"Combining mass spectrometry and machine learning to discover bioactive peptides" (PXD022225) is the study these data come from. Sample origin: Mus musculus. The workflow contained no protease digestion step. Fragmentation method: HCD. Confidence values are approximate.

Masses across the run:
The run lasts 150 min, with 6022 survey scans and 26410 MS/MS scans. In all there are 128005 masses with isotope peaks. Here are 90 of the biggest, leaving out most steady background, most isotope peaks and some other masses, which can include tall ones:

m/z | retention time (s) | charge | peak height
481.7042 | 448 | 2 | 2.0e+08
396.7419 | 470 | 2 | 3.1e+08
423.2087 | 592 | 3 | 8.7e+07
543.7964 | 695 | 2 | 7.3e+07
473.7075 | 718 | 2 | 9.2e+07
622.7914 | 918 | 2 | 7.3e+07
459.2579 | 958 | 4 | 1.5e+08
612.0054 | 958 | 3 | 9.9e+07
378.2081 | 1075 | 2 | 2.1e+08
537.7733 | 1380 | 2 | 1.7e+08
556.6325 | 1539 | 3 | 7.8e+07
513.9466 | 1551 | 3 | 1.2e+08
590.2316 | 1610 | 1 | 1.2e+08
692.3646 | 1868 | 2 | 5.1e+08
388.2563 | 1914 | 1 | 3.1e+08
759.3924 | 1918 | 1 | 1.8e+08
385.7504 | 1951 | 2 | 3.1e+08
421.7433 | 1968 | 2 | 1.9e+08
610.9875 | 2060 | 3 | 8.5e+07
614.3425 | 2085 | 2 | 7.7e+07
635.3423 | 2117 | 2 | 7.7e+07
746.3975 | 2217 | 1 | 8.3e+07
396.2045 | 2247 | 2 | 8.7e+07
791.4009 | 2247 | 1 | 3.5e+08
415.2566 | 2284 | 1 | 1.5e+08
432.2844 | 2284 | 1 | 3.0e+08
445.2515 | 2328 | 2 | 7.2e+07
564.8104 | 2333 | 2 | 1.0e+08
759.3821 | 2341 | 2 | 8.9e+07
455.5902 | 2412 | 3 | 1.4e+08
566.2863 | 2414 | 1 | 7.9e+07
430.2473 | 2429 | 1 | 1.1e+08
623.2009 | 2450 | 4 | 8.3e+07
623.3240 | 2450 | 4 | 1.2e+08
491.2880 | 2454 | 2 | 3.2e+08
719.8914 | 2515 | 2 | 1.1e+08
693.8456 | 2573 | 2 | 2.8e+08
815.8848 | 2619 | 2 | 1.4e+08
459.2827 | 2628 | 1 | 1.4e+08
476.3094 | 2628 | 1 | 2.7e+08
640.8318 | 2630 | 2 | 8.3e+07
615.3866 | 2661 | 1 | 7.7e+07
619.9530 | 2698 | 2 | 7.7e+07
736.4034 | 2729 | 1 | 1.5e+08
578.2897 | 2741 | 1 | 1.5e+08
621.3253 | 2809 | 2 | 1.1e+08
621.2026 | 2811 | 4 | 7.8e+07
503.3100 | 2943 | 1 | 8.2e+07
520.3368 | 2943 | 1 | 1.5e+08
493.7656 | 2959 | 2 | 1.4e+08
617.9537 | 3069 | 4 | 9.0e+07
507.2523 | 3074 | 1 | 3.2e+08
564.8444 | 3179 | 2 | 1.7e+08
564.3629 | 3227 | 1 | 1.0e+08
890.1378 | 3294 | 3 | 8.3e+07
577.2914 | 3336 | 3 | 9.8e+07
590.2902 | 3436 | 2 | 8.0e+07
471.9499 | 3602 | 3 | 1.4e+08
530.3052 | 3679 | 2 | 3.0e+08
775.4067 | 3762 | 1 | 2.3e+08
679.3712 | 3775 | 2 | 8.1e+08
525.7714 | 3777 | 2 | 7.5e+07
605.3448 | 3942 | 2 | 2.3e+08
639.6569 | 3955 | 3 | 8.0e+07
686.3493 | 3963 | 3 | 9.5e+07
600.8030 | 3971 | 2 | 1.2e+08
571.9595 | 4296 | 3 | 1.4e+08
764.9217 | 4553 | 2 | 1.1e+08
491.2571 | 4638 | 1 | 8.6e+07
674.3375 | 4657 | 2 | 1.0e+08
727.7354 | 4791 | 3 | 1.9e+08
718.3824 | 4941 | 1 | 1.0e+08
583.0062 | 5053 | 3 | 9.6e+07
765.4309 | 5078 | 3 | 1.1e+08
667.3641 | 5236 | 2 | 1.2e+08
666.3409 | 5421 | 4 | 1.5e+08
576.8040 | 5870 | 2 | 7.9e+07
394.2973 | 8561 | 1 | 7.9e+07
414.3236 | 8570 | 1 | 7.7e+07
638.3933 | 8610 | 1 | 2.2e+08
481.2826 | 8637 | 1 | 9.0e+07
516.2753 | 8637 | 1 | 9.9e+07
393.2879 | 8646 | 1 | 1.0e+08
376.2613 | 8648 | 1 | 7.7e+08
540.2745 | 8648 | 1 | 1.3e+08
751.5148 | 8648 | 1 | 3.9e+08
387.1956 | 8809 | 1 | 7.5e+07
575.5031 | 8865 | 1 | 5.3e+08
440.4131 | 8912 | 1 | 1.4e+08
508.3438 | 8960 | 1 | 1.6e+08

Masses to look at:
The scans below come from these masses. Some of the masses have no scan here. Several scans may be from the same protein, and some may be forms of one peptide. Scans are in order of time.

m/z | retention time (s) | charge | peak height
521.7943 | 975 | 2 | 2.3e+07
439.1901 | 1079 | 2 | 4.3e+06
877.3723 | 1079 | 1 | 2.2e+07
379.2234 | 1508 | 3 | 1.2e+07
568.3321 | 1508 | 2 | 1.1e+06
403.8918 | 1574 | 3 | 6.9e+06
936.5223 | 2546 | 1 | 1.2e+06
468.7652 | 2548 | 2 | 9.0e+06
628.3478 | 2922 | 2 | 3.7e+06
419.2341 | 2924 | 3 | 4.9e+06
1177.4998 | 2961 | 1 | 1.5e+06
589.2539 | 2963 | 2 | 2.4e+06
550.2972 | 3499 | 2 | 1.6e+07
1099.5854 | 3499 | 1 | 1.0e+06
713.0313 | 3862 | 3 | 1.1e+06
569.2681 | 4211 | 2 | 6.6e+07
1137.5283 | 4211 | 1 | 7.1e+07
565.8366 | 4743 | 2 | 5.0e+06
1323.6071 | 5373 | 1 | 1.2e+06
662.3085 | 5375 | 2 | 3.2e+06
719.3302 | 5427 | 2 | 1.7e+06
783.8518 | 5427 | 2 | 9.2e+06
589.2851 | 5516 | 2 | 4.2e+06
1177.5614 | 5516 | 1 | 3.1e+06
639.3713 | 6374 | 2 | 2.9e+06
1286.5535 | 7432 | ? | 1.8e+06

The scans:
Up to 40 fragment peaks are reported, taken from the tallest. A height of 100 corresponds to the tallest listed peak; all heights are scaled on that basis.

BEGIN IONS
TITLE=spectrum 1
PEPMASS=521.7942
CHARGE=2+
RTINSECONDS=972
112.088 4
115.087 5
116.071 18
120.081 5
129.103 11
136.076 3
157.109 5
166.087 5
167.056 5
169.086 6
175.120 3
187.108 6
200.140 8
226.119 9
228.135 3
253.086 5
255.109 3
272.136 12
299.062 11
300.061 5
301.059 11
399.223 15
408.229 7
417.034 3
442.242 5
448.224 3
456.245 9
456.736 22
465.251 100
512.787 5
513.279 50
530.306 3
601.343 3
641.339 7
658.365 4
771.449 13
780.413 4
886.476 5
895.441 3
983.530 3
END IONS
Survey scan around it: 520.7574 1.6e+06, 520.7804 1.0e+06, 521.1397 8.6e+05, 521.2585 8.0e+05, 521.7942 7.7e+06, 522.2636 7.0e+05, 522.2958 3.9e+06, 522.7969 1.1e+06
What each peak is: 530.306 [y4]; 601.343 [y5]; 771.449 [y7]; 886.476 [y8]; 272.136 [b2]; 442.242 [b4]; 513.279 [b5]; 641.339 [b6]; 399.223 [b7++]; 456.245 [b8++]; 228.135 [y2-H2O]; 255.109 [b2-NH3]; 780.413 [b7-NH3]; 512.787 [parent-H2O++]; 112.088 [imm. R-NH3]
Rank 1: RDGLAQRNL
P(correct): 99%

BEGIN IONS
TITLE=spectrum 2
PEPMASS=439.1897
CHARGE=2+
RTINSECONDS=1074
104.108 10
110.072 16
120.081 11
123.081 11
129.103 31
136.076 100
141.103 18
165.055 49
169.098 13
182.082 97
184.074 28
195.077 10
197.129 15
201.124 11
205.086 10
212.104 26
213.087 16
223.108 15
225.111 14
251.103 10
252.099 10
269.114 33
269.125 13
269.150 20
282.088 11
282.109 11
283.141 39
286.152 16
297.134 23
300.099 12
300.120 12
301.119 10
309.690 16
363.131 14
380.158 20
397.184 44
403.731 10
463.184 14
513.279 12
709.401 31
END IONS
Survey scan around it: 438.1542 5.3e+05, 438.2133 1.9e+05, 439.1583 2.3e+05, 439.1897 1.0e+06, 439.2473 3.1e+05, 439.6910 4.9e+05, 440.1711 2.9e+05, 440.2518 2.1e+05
What each peak is: 182.082 [y1]; 269.114 [y2]; 212.104 [b2]; 269.125 [b3]; 397.184 [b4]; 251.103 [y2-H2O]; 463.184 [y4-H2O]; 195.077 [b2-NH3]; 252.099 [b3-NH3]; 380.158 [b4-NH3]; 213.087 [internal PD]; 282.109 [internal PDS-H2O]; 283.141 [internal PGQ]; 300.120 [internal PDS]; 136.076 [imm. Y]
Rank 1: NPGQPDSY
P(correct): 99%

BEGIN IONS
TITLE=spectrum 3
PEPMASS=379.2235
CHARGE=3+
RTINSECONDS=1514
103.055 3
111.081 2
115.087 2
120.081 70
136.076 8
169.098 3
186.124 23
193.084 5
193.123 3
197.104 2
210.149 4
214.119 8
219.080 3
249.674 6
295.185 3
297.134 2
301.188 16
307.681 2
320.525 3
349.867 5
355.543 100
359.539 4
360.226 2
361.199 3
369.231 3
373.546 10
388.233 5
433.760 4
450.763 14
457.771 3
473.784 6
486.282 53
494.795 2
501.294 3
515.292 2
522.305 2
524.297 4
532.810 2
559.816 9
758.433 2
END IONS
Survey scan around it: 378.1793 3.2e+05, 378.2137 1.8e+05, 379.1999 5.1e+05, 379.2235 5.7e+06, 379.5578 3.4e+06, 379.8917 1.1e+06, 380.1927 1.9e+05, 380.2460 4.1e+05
What each peak is: 522.305 [y4]; 388.233 [y6++]; 494.795 [y8++]; 361.199 [b3]; 307.681 [b5++]; 758.433 [y6-NH3]; 457.771 [y7-NH3++]; 486.282 [y8-NH3++]; 433.760 [b7-NH3++]; 515.292 [b8-NH3++]; 373.546 [parent-NH3+++]; 120.081 [imm. F]; 136.076 [imm. Y]
Rank 1: FGRPRLRYA
P(correct): 90%

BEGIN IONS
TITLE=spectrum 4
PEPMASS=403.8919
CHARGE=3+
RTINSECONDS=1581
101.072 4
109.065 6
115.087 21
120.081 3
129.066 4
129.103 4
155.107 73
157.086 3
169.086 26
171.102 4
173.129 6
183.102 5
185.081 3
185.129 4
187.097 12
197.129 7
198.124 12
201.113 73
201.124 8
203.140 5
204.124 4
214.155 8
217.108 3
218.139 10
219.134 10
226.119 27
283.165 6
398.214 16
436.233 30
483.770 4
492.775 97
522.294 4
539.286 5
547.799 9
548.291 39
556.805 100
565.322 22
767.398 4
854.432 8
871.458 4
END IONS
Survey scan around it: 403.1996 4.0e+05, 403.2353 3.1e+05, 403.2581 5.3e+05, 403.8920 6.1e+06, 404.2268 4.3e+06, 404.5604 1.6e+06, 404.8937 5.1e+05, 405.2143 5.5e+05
What each peak is: 871.458 [y8]; 436.233 [y8++]; 492.775 [y9++]; 556.805 [y10++]; 226.119 [b2]; 565.322 [y5-NH3]; 283.165 [y5-NH3++]; 767.398 [y7-NH3]; 854.432 [y8-NH3]; 483.770 [y9-H2O++]; 547.799 [y10-H2O++]; 548.291 [y10-NH3++]; 198.124 [a2]; 398.214 [parent-NH3+++]; 173.129 [internal IS-CO]; 197.129 [internal VP]; 201.124 [internal IS]; 101.072 [imm. Q]
Rank 1: PQISCVPRRPG
P(correct): 90%

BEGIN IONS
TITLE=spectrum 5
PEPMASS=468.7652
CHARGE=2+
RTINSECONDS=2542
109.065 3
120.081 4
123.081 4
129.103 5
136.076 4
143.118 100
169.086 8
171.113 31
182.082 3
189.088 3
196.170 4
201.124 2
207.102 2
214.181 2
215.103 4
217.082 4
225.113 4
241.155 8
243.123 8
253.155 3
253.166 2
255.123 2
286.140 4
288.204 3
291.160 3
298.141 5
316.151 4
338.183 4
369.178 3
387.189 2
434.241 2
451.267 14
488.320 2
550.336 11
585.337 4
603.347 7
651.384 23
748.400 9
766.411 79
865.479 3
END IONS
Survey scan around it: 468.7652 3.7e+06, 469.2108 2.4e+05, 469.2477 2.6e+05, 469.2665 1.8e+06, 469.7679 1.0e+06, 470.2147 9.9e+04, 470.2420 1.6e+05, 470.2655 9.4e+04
What each peak is: 182.082 [y1]; 338.183 [y2]; 451.267 [y3]; 550.336 [y4]; 651.384 [y5]; 766.411 [y6]; 865.479 [y7]; 171.113 [b2]; 286.140 [b3]; 387.189 [b4]; 434.241 [y3-NH3]; 748.400 [y6-H2O]; 369.178 [b4-H2O]; 143.118 [a2]; 189.088 [internal DT-CO]; 201.124 [internal TV]; 215.103 [internal VD]; 217.082 [internal DT]; 298.141 [internal VDT-H2O]; 316.151 [internal VDT]; 136.076 [imm. Y]
Rank 1: AVDTVLRY
P(correct): 99%

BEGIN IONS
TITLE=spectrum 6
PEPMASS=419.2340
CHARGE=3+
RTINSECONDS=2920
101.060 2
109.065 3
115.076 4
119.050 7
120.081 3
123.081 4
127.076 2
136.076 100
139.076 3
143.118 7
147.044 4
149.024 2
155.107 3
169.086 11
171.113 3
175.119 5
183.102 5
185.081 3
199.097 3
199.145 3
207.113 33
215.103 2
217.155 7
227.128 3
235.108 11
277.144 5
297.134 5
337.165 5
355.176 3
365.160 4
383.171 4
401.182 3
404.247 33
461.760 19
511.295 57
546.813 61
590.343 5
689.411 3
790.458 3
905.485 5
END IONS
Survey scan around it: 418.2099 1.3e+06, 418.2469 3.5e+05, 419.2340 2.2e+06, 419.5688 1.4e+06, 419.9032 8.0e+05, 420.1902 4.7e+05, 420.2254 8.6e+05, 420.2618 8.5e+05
What each peak is: 175.119 [y1]; 404.247 [y6++]; 461.760 [y7++]; 511.295 [y8++]; 546.813 [y9++]; 235.108 [b2]; 590.343 [y4-NH3]; 689.411 [y5-NH3]; 790.458 [y6-NH3]; 905.485 [y7-NH3]; 207.113 [a2]; 143.118 [internal AV-CO]; 171.113 [internal AV]; 215.103 [internal VD]; 136.076 [imm. Y]
Rank 1: YAVDTVLRYR
P(correct): 99%

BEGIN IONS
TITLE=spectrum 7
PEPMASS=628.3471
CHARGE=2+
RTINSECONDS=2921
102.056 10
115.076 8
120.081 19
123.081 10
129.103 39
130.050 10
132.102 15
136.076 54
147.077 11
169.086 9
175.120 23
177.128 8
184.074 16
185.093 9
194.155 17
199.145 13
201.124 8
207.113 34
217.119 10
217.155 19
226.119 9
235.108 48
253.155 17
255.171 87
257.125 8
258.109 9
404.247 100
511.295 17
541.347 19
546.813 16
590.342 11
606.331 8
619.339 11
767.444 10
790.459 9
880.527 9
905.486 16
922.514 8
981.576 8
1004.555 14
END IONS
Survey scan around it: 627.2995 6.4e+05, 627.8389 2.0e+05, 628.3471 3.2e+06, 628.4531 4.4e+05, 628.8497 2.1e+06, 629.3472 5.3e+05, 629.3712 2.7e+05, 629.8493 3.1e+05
Same neutral mass as scan 6, in a different charge state and at about the same time. Recurring here: scan 6's b2, y1, y6++, y8++ and y9++.
What each peak is: 175.120 [y1]; 404.247 [y6++]; 922.514 [y7]; 511.295 [y8++]; 546.813 [y9++]; 235.108 [b2]; 590.342 [y4-NH3]; 790.459 [y6-NH3]; 905.486 [y7-NH3]; 1004.555 [y8-NH3]; 207.113 [a2]; 619.339 [parent-H2O++]; 201.124 [internal TV]; 136.076 [imm. Y]
Rank 1: YAVDTVLRYR
P(correct): 99%

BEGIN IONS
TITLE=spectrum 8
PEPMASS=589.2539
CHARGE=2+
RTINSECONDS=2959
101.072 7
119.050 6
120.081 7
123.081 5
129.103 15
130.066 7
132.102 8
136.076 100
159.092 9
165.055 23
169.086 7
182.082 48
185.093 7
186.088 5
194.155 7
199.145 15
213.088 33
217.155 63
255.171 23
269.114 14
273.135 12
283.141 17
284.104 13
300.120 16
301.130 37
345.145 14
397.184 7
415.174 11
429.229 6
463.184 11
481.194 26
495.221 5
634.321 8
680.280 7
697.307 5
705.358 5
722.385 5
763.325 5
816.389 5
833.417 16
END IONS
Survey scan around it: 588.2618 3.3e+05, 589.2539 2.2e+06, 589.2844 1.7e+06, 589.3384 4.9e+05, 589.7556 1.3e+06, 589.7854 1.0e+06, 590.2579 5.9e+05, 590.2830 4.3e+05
Compared with scan 2, this peptide measures about 300.13 Da heavier. The peaks in common include scan 2's y1 and y2. Shifted by that mass: that scan's b4 to 697.307 (b6 here).
What each peak is: 182.082 [y1]; 269.114 [y2]; 481.194 [y4]; 763.325 [y7]; 301.130 [b2]; 415.174 [b3]; 697.307 [b6]; 463.184 [y4-H2O]; 284.104 [b2-NH3]; 680.280 [b6-NH3]; 273.135 [a2]; 185.093 [internal PD-CO]; 186.088 [internal GQ]; 213.088 [internal PD]; 283.141 [internal PGQ]; 300.120 [internal PDS]; 397.184 [internal NPGQ]; 495.221 [internal PGQPD]; 101.072 [imm. Q]; 136.076 [imm. Y]; 159.092 [imm. W]
Rank 1: NWNPGQPDSY
P(correct): 99%

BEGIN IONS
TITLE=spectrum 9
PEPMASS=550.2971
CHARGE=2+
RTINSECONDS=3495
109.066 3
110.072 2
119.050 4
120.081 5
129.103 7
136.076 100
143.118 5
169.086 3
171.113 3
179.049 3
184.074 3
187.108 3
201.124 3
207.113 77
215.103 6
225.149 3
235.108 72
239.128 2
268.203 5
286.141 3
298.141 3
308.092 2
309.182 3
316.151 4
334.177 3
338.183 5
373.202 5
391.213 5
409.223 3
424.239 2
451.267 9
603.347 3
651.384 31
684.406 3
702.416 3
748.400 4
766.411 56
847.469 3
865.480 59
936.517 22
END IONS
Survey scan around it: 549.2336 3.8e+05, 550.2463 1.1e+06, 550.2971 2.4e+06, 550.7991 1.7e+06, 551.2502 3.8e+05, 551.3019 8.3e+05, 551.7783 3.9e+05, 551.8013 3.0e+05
Against scan 5, the neutral mass is about 163.06 Da heavier. The peaks in common include scan 5's y2, y3, y5, y6 and y7. Moved by the same mass: scan 5's b2 to 334.177 (b3 here).
What each peak is: 338.183 [y2]; 451.267 [y3]; 651.384 [y5]; 766.411 [y6]; 865.480 [y7]; 936.517 [y8]; 235.108 [b2]; 334.177 [b3]; 748.400 [y6-H2O]; 847.469 [y7-H2O]; 424.239 [y7-H2O++]; 207.113 [a2]; 143.118 [internal AV-CO]; 171.113 [internal AV]; 187.108 [internal VD-CO]; 201.124 [internal TV]; 215.103 [internal VD]; 286.141 [internal AVD]; 298.141 [internal VDT-H2O]; 316.151 [internal VDT]; 136.076 [imm. Y]
Rank 1: YAVDTVLRY
P(correct): 99%

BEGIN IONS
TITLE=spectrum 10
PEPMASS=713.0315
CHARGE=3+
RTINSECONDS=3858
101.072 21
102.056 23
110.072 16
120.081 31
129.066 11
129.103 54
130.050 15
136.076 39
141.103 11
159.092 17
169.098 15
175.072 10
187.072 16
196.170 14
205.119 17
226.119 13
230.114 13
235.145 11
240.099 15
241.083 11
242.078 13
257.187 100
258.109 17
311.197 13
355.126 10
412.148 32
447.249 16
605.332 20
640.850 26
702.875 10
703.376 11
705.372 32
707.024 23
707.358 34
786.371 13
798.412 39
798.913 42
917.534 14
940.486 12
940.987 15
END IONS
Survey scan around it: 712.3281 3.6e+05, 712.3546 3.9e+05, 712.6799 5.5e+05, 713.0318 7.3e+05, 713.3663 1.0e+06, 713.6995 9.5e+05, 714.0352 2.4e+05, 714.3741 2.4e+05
What each peak is: 605.332 [y11++]; 640.850 [y12++]; 705.372 [y13++]; 798.412 [y14++]; 940.486 [y17++]; 258.109 [b2]; 240.099 [b2-H2O]; 241.083 [b2-NH3]; 355.126 [b3-NH3]; 412.148 [b4-NH3]; 101.072 [a1]; 230.114 [a2]; 707.024 [parent-H2O+++]; 707.358 [parent-NH3+++]; 102.056 [imm. E]; 159.092 [imm. W]; 798.913 [y14++ isotope]; 940.987 [y17++ isotope]
Rank 1: QENGLWEAPQISCVPRRPG
P(correct): 90%

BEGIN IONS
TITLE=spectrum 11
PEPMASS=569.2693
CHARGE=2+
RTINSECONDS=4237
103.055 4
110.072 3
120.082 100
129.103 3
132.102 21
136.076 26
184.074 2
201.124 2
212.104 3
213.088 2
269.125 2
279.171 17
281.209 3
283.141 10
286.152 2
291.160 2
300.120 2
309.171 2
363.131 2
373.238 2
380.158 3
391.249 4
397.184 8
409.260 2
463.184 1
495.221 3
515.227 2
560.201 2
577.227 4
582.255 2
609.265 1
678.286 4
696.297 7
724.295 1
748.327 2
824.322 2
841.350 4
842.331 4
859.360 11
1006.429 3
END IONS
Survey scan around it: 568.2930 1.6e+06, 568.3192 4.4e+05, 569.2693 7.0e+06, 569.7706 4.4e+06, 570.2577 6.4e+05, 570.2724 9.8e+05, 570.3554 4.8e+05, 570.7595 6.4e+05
Compared with scan 2, the neutral mass is about 260.16 Da heavier. Shared peaks include scan 2's b2, b3 and b4.
What each peak is: 132.102 [y1]; 279.171 [y2]; 212.104 [b2]; 269.125 [b3]; 397.184 [b4]; 609.265 [b6]; 696.297 [b7]; 859.360 [b8]; 1006.429 [b9]; 380.158 [b4-NH3]; 678.286 [b7-H2O]; 841.350 [b8-H2O]; 842.331 [b8-NH3]; 213.088 [internal PD]; 283.141 [internal PGQ]; 300.120 [internal PDS]; 463.184 [internal PDSY]; 495.221 [internal PGQPD]; 582.255 [internal PGQPDS]; 120.082 [imm. F]; 136.076 [imm. Y]
Rank 1: NPGQPDSYFL
P(correct): 99%

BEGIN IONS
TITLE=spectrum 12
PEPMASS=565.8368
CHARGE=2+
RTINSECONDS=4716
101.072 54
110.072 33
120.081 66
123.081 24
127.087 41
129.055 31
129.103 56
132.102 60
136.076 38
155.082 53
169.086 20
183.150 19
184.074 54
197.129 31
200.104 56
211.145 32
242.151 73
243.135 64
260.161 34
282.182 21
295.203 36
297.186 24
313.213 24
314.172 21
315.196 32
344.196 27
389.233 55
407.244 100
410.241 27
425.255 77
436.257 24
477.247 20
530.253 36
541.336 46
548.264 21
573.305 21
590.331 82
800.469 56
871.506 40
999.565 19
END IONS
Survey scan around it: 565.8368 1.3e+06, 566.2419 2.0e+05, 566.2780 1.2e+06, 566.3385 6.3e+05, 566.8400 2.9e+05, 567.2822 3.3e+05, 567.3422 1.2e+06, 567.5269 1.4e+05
What each peak is: 132.102 [y1]; 260.161 [y2]; 541.336 [y5]; 155.082 [b2]; 477.247 [b5]; 590.331 [b6]; 800.469 [b8]; 871.506 [b9]; 999.565 [b10]; 242.151 [y2-H2O]; 243.135 [y2-NH3]; 314.172 [y3-NH3]; 573.305 [b6-NH3]; 127.087 [a2]; 282.182 [internal PLA]; 410.241 [internal PLAQ]; 436.257 [internal PPQL]; 101.072 [imm. Q]
Rank 1: GPPPQLPLAQI
P(correct): 99%

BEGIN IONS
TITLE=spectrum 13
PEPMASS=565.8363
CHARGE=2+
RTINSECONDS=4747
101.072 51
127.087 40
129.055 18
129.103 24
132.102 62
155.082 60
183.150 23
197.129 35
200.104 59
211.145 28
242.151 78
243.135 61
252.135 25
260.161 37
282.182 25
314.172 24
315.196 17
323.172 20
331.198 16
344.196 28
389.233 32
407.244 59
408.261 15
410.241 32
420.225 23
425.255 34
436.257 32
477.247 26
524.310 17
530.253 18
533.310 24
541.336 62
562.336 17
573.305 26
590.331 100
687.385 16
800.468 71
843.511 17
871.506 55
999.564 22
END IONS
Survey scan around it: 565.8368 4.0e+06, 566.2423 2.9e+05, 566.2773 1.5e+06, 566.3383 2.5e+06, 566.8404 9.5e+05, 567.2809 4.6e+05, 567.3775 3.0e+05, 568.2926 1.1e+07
Same precursor as scan 12. Recurring here: scan 12's b5, b6, b8, b9, b10, y1, y2 and y5.
What each peak is: 132.102 [y1]; 260.161 [y2]; 331.198 [y3]; 541.336 [y5]; 155.082 [b2]; 252.135 [b3]; 477.247 [b5]; 590.331 [b6]; 687.385 [b7]; 800.468 [b8]; 871.506 [b9]; 999.564 [b10]; 242.151 [y2-H2O]; 243.135 [y2-NH3]; 314.172 [y3-NH3]; 524.310 [y5-NH3]; 573.305 [b6-NH3]; 127.087 [a2]; 562.336 [a6]; 843.511 [a9]; 183.150 [internal LP-CO]; 200.104 [internal AQ]; 211.145 [internal LP]; 282.182 [internal PLA]; 323.172 [internal PPQ]; 410.241 [internal PLAQ]; 420.225 [internal PPPQ]; 436.257 [internal PPQL]; 533.310 [internal PPPQL]; 101.072 [imm. Q]
Rank 1: GPPPQLPLAQI
P(correct): 99%

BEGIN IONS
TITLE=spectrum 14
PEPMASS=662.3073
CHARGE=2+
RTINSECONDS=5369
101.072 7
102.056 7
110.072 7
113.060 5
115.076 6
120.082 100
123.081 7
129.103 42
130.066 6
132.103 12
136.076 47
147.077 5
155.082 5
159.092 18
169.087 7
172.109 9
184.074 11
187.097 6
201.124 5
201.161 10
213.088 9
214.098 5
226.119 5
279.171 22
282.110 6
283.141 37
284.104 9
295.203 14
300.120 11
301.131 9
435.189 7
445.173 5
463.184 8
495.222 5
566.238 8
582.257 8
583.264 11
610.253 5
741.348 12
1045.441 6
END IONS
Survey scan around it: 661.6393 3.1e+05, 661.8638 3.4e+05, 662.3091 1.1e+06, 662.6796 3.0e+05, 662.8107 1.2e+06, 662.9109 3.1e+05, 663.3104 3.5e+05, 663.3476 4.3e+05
Relative to scan 11, this peptide measures about 186.08 Da heavier. The peaks in common include scan 11's y1 and y2. Moved by the same mass: scan 11's b4 to 583.264 (b5 here), b8 to 1045.441 (b9 here).
What each peak is: 132.103 [y1]; 279.171 [y2]; 741.348 [y6]; 301.131 [b2]; 583.264 [b5]; 1045.441 [b9]; 284.104 [b2-NH3]; 566.238 [b5-NH3]; 155.082 [internal PG]; 213.088 [internal PD]; 226.119 [internal QP]; 282.110 [internal PDS-H2O]; 283.141 [internal PGQ]; 300.120 [internal PDS]; 463.184 [internal PDSY]; 495.222 [internal PGQPD]; 582.257 [internal PGQPDS]; 610.253 [internal PDSYF]; 101.072 [imm. Q]; 120.082 [imm. F]; 136.076 [imm. Y]; 159.092 [imm. W]
Rank 1: WNPGQPDSYFL
P(correct): 90%

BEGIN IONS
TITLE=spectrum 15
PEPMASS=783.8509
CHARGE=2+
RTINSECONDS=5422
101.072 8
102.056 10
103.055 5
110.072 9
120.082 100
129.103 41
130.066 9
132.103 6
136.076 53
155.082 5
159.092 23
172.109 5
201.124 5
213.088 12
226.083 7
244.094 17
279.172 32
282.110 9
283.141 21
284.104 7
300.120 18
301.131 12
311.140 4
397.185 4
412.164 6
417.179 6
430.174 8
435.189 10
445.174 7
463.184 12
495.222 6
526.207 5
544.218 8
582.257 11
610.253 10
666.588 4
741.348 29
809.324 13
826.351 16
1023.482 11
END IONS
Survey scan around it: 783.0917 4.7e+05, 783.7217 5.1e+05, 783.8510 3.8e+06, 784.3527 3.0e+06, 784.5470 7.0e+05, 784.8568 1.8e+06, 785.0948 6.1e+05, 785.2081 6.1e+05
Compared with scan 14, the neutral mass is about 243.09 Da heavier. Shared peaks include scan 14's y1, y2 and y6. Shifted by that mass: scan 14's b2 to 544.218 (b4 here), b5 to 826.351 (b7 here).
What each peak is: 132.103 [y1]; 279.172 [y2]; 741.348 [y6]; 1023.482 [y9]; 244.094 [b2]; 430.174 [b3]; 544.218 [b4]; 826.351 [b7]; 226.083 [b2-H2O]; 412.164 [b3-H2O]; 526.207 [b4-H2O]; 809.324 [b7-NH3]; 102.056 [a1]; 155.082 [internal PG]; 213.088 [internal PD]; 282.110 [internal PDS-H2O]; 283.141 [internal PGQ]; 300.120 [internal PDS]; 301.131 [internal NW]; 311.140 [internal YF]; 397.185 [internal NPGQ]; 463.184 [internal PDSY]; 495.222 [internal PGQPD]; 582.257 [internal PGQPDS]; 610.253 [internal PDSYF]; 101.072 [imm. Q]; 120.082 [imm. F]; 136.076 [imm. Y]; 159.092 [imm. W]
Rank 1: ENWNPGQPDSYFL
P(correct): 99%

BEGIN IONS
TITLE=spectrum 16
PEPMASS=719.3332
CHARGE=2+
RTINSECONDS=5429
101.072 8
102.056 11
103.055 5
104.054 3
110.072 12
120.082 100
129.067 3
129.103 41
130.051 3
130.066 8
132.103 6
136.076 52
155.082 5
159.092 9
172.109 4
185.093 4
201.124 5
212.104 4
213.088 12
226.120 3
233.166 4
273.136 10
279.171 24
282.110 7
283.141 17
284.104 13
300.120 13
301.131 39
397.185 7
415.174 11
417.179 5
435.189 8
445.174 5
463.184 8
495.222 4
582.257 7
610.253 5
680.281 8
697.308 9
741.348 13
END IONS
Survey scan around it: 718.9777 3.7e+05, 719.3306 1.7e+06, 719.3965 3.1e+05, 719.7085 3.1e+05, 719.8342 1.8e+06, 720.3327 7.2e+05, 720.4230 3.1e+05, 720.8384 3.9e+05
Relative to scan 14, this peptide measures about 114.05 Da heavier. Shared peaks include that scan's y1, y2 and y6. Moved by the same mass: scan 14's b2 to 415.174 (b3 here), b5 to 697.308 (b6 here).
What each peak is: 132.103 [y1]; 279.171 [y2]; 741.348 [y6]; 301.131 [b2]; 415.174 [b3]; 697.308 [b6]; 284.104 [b2-NH3]; 680.281 [b6-NH3]; 273.136 [a2]; 155.082 [internal PG]; 185.093 [internal PD-CO]; 212.104 [internal NP]; 213.088 [internal PD]; 226.120 [internal QP]; 282.110 [internal PDS-H2O]; 283.141 [internal PGQ]; 300.120 [internal PDS]; 397.185 [internal NPGQ]; 463.184 [internal PDSY]; 495.222 [internal PGQPD]; 582.257 [internal PGQPDS]; 610.253 [internal PDSYF]; 101.072 [imm. Q]; 120.082 [imm. F]; 136.076 [imm. Y]; 159.092 [imm. W]
Rank 1: NWNPGQPDSYFL
P(correct): 90%

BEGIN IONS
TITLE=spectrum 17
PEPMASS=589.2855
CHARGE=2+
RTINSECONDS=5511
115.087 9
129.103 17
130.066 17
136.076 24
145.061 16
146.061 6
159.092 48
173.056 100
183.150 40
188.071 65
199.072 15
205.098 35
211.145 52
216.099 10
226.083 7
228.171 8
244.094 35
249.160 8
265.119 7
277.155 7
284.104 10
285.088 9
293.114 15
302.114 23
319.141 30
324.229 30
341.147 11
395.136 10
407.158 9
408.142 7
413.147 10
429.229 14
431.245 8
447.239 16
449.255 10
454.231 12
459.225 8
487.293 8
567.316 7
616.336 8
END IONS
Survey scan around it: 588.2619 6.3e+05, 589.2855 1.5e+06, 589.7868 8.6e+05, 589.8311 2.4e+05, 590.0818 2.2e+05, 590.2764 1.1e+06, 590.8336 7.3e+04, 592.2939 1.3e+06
What each peak is: 205.098 [y1]; 319.141 [y2]; 173.056 [b2]; 244.094 [b3]; 341.147 [b4]; 454.231 [b5]; 567.316 [b6]; 302.114 [y2-NH3]; 226.083 [b3-H2O]; 145.061 [a2]; 216.099 [a3]; 183.150 [internal PL-CO]; 211.145 [internal PL]; 249.160 [internal LY-CO]; 265.119 [internal YE-CO]; 277.155 [internal LY]; 293.114 [internal YE]; 324.229 [internal PLL]; 407.158 [internal YEN]; 487.293 [internal PLLY]; 616.336 [internal PLLYE]; 136.076 [imm. Y]; 159.092 [imm. W]
Rank 1: DGAPLLYENW
P(correct): 99%

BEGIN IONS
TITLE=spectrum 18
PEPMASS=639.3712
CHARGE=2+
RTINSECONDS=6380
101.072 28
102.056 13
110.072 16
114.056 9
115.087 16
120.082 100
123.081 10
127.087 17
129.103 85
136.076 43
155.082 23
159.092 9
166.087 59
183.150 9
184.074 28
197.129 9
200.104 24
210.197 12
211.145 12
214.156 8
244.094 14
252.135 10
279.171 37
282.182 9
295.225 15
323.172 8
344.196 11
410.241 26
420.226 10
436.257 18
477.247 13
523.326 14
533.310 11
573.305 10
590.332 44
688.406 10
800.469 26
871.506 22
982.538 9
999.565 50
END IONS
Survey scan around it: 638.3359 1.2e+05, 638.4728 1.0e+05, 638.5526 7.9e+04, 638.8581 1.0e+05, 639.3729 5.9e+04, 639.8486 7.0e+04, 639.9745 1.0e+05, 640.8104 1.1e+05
Against scan 12, this peptide measures about 147.07 Da heavier. Recurring here: that scan's b2, b5, b6, b8, b9 and b10. Moved by the same mass: scan 12's y1 to 279.171 (y2 here), y5 to 688.406 (y6 here).
What each peak is: 166.087 [y1]; 279.171 [y2]; 688.406 [y6]; 155.082 [b2]; 252.135 [b3]; 477.247 [b5]; 590.332 [b6]; 800.469 [b8]; 871.506 [b9]; 999.565 [b10]; 573.305 [b6-NH3]; 982.538 [b10-NH3]; 127.087 [a2]; 183.150 [internal LP-CO]; 200.104 [internal AQ]; 211.145 [internal LP]; 282.182 [internal PLA]; 323.172 [internal PPQ]; 410.241 [internal PLAQ]; 420.226 [internal PPPQ]; 436.257 [internal PPQL]; 523.326 [internal PLAQI]; 533.310 [internal PPPQL]; 101.072 [imm. Q]; 120.082 [imm. F]
Rank 1: GPPPQLPLAQIF
P(correct): 99%

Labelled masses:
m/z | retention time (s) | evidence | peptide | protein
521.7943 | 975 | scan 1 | RDGLAQRNL | Bcan
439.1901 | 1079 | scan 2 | NPGQPDSY | Bcan
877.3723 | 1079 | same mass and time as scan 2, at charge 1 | NPGQPDSY | Bcan
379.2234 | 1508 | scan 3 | FGRPRLRYA | Bcan
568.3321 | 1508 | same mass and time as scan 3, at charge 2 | FGRPRLRYA | Bcan
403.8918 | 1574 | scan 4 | PQISCVPRRPG | Bcan
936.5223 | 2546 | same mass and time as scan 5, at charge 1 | AVDTVLRY | Bcan
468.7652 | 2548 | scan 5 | AVDTVLRY | Bcan
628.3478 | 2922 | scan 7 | YAVDTVLRYR | Bcan
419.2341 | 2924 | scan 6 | YAVDTVLRYR | Bcan
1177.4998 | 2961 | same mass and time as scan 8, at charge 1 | NWNPGQPDSY | Bcan
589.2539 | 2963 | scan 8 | NWNPGQPDSY | Bcan
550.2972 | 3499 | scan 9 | YAVDTVLRY | Bcan
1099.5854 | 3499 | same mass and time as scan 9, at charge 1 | YAVDTVLRY | Bcan
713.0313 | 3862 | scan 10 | QENGLWEAPQISCVPRRPG | Bcan
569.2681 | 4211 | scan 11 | NPGQPDSYFL | Bcan
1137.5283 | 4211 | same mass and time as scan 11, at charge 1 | NPGQPDSYFL | Bcan
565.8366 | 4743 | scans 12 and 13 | GPPPQLPLAQI | Bcan
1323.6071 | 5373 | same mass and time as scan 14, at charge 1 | WNPGQPDSYFL | Bcan
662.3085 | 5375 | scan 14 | WNPGQPDSYFL | Bcan
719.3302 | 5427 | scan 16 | NWNPGQPDSYFL | Bcan
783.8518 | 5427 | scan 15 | ENWNPGQPDSYFL | Bcan
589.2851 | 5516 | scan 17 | DGAPLLYENW | Bcan
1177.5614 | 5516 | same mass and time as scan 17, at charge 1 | DGAPLLYENW | Bcan
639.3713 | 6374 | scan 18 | GPPPQLPLAQIF | Bcan
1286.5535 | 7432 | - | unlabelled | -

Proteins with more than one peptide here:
- Scans 1, 2, 3, 4, 5, 6, 7, 8, 9, 10, 11, 12, 13, 14, 15, 16, 17 and 18: 16 peptides of Brevican core protein (Bcan, Q61361). These scans cover residues 736-755, 792-819, 821-829 and 835-853 of its 883 residues.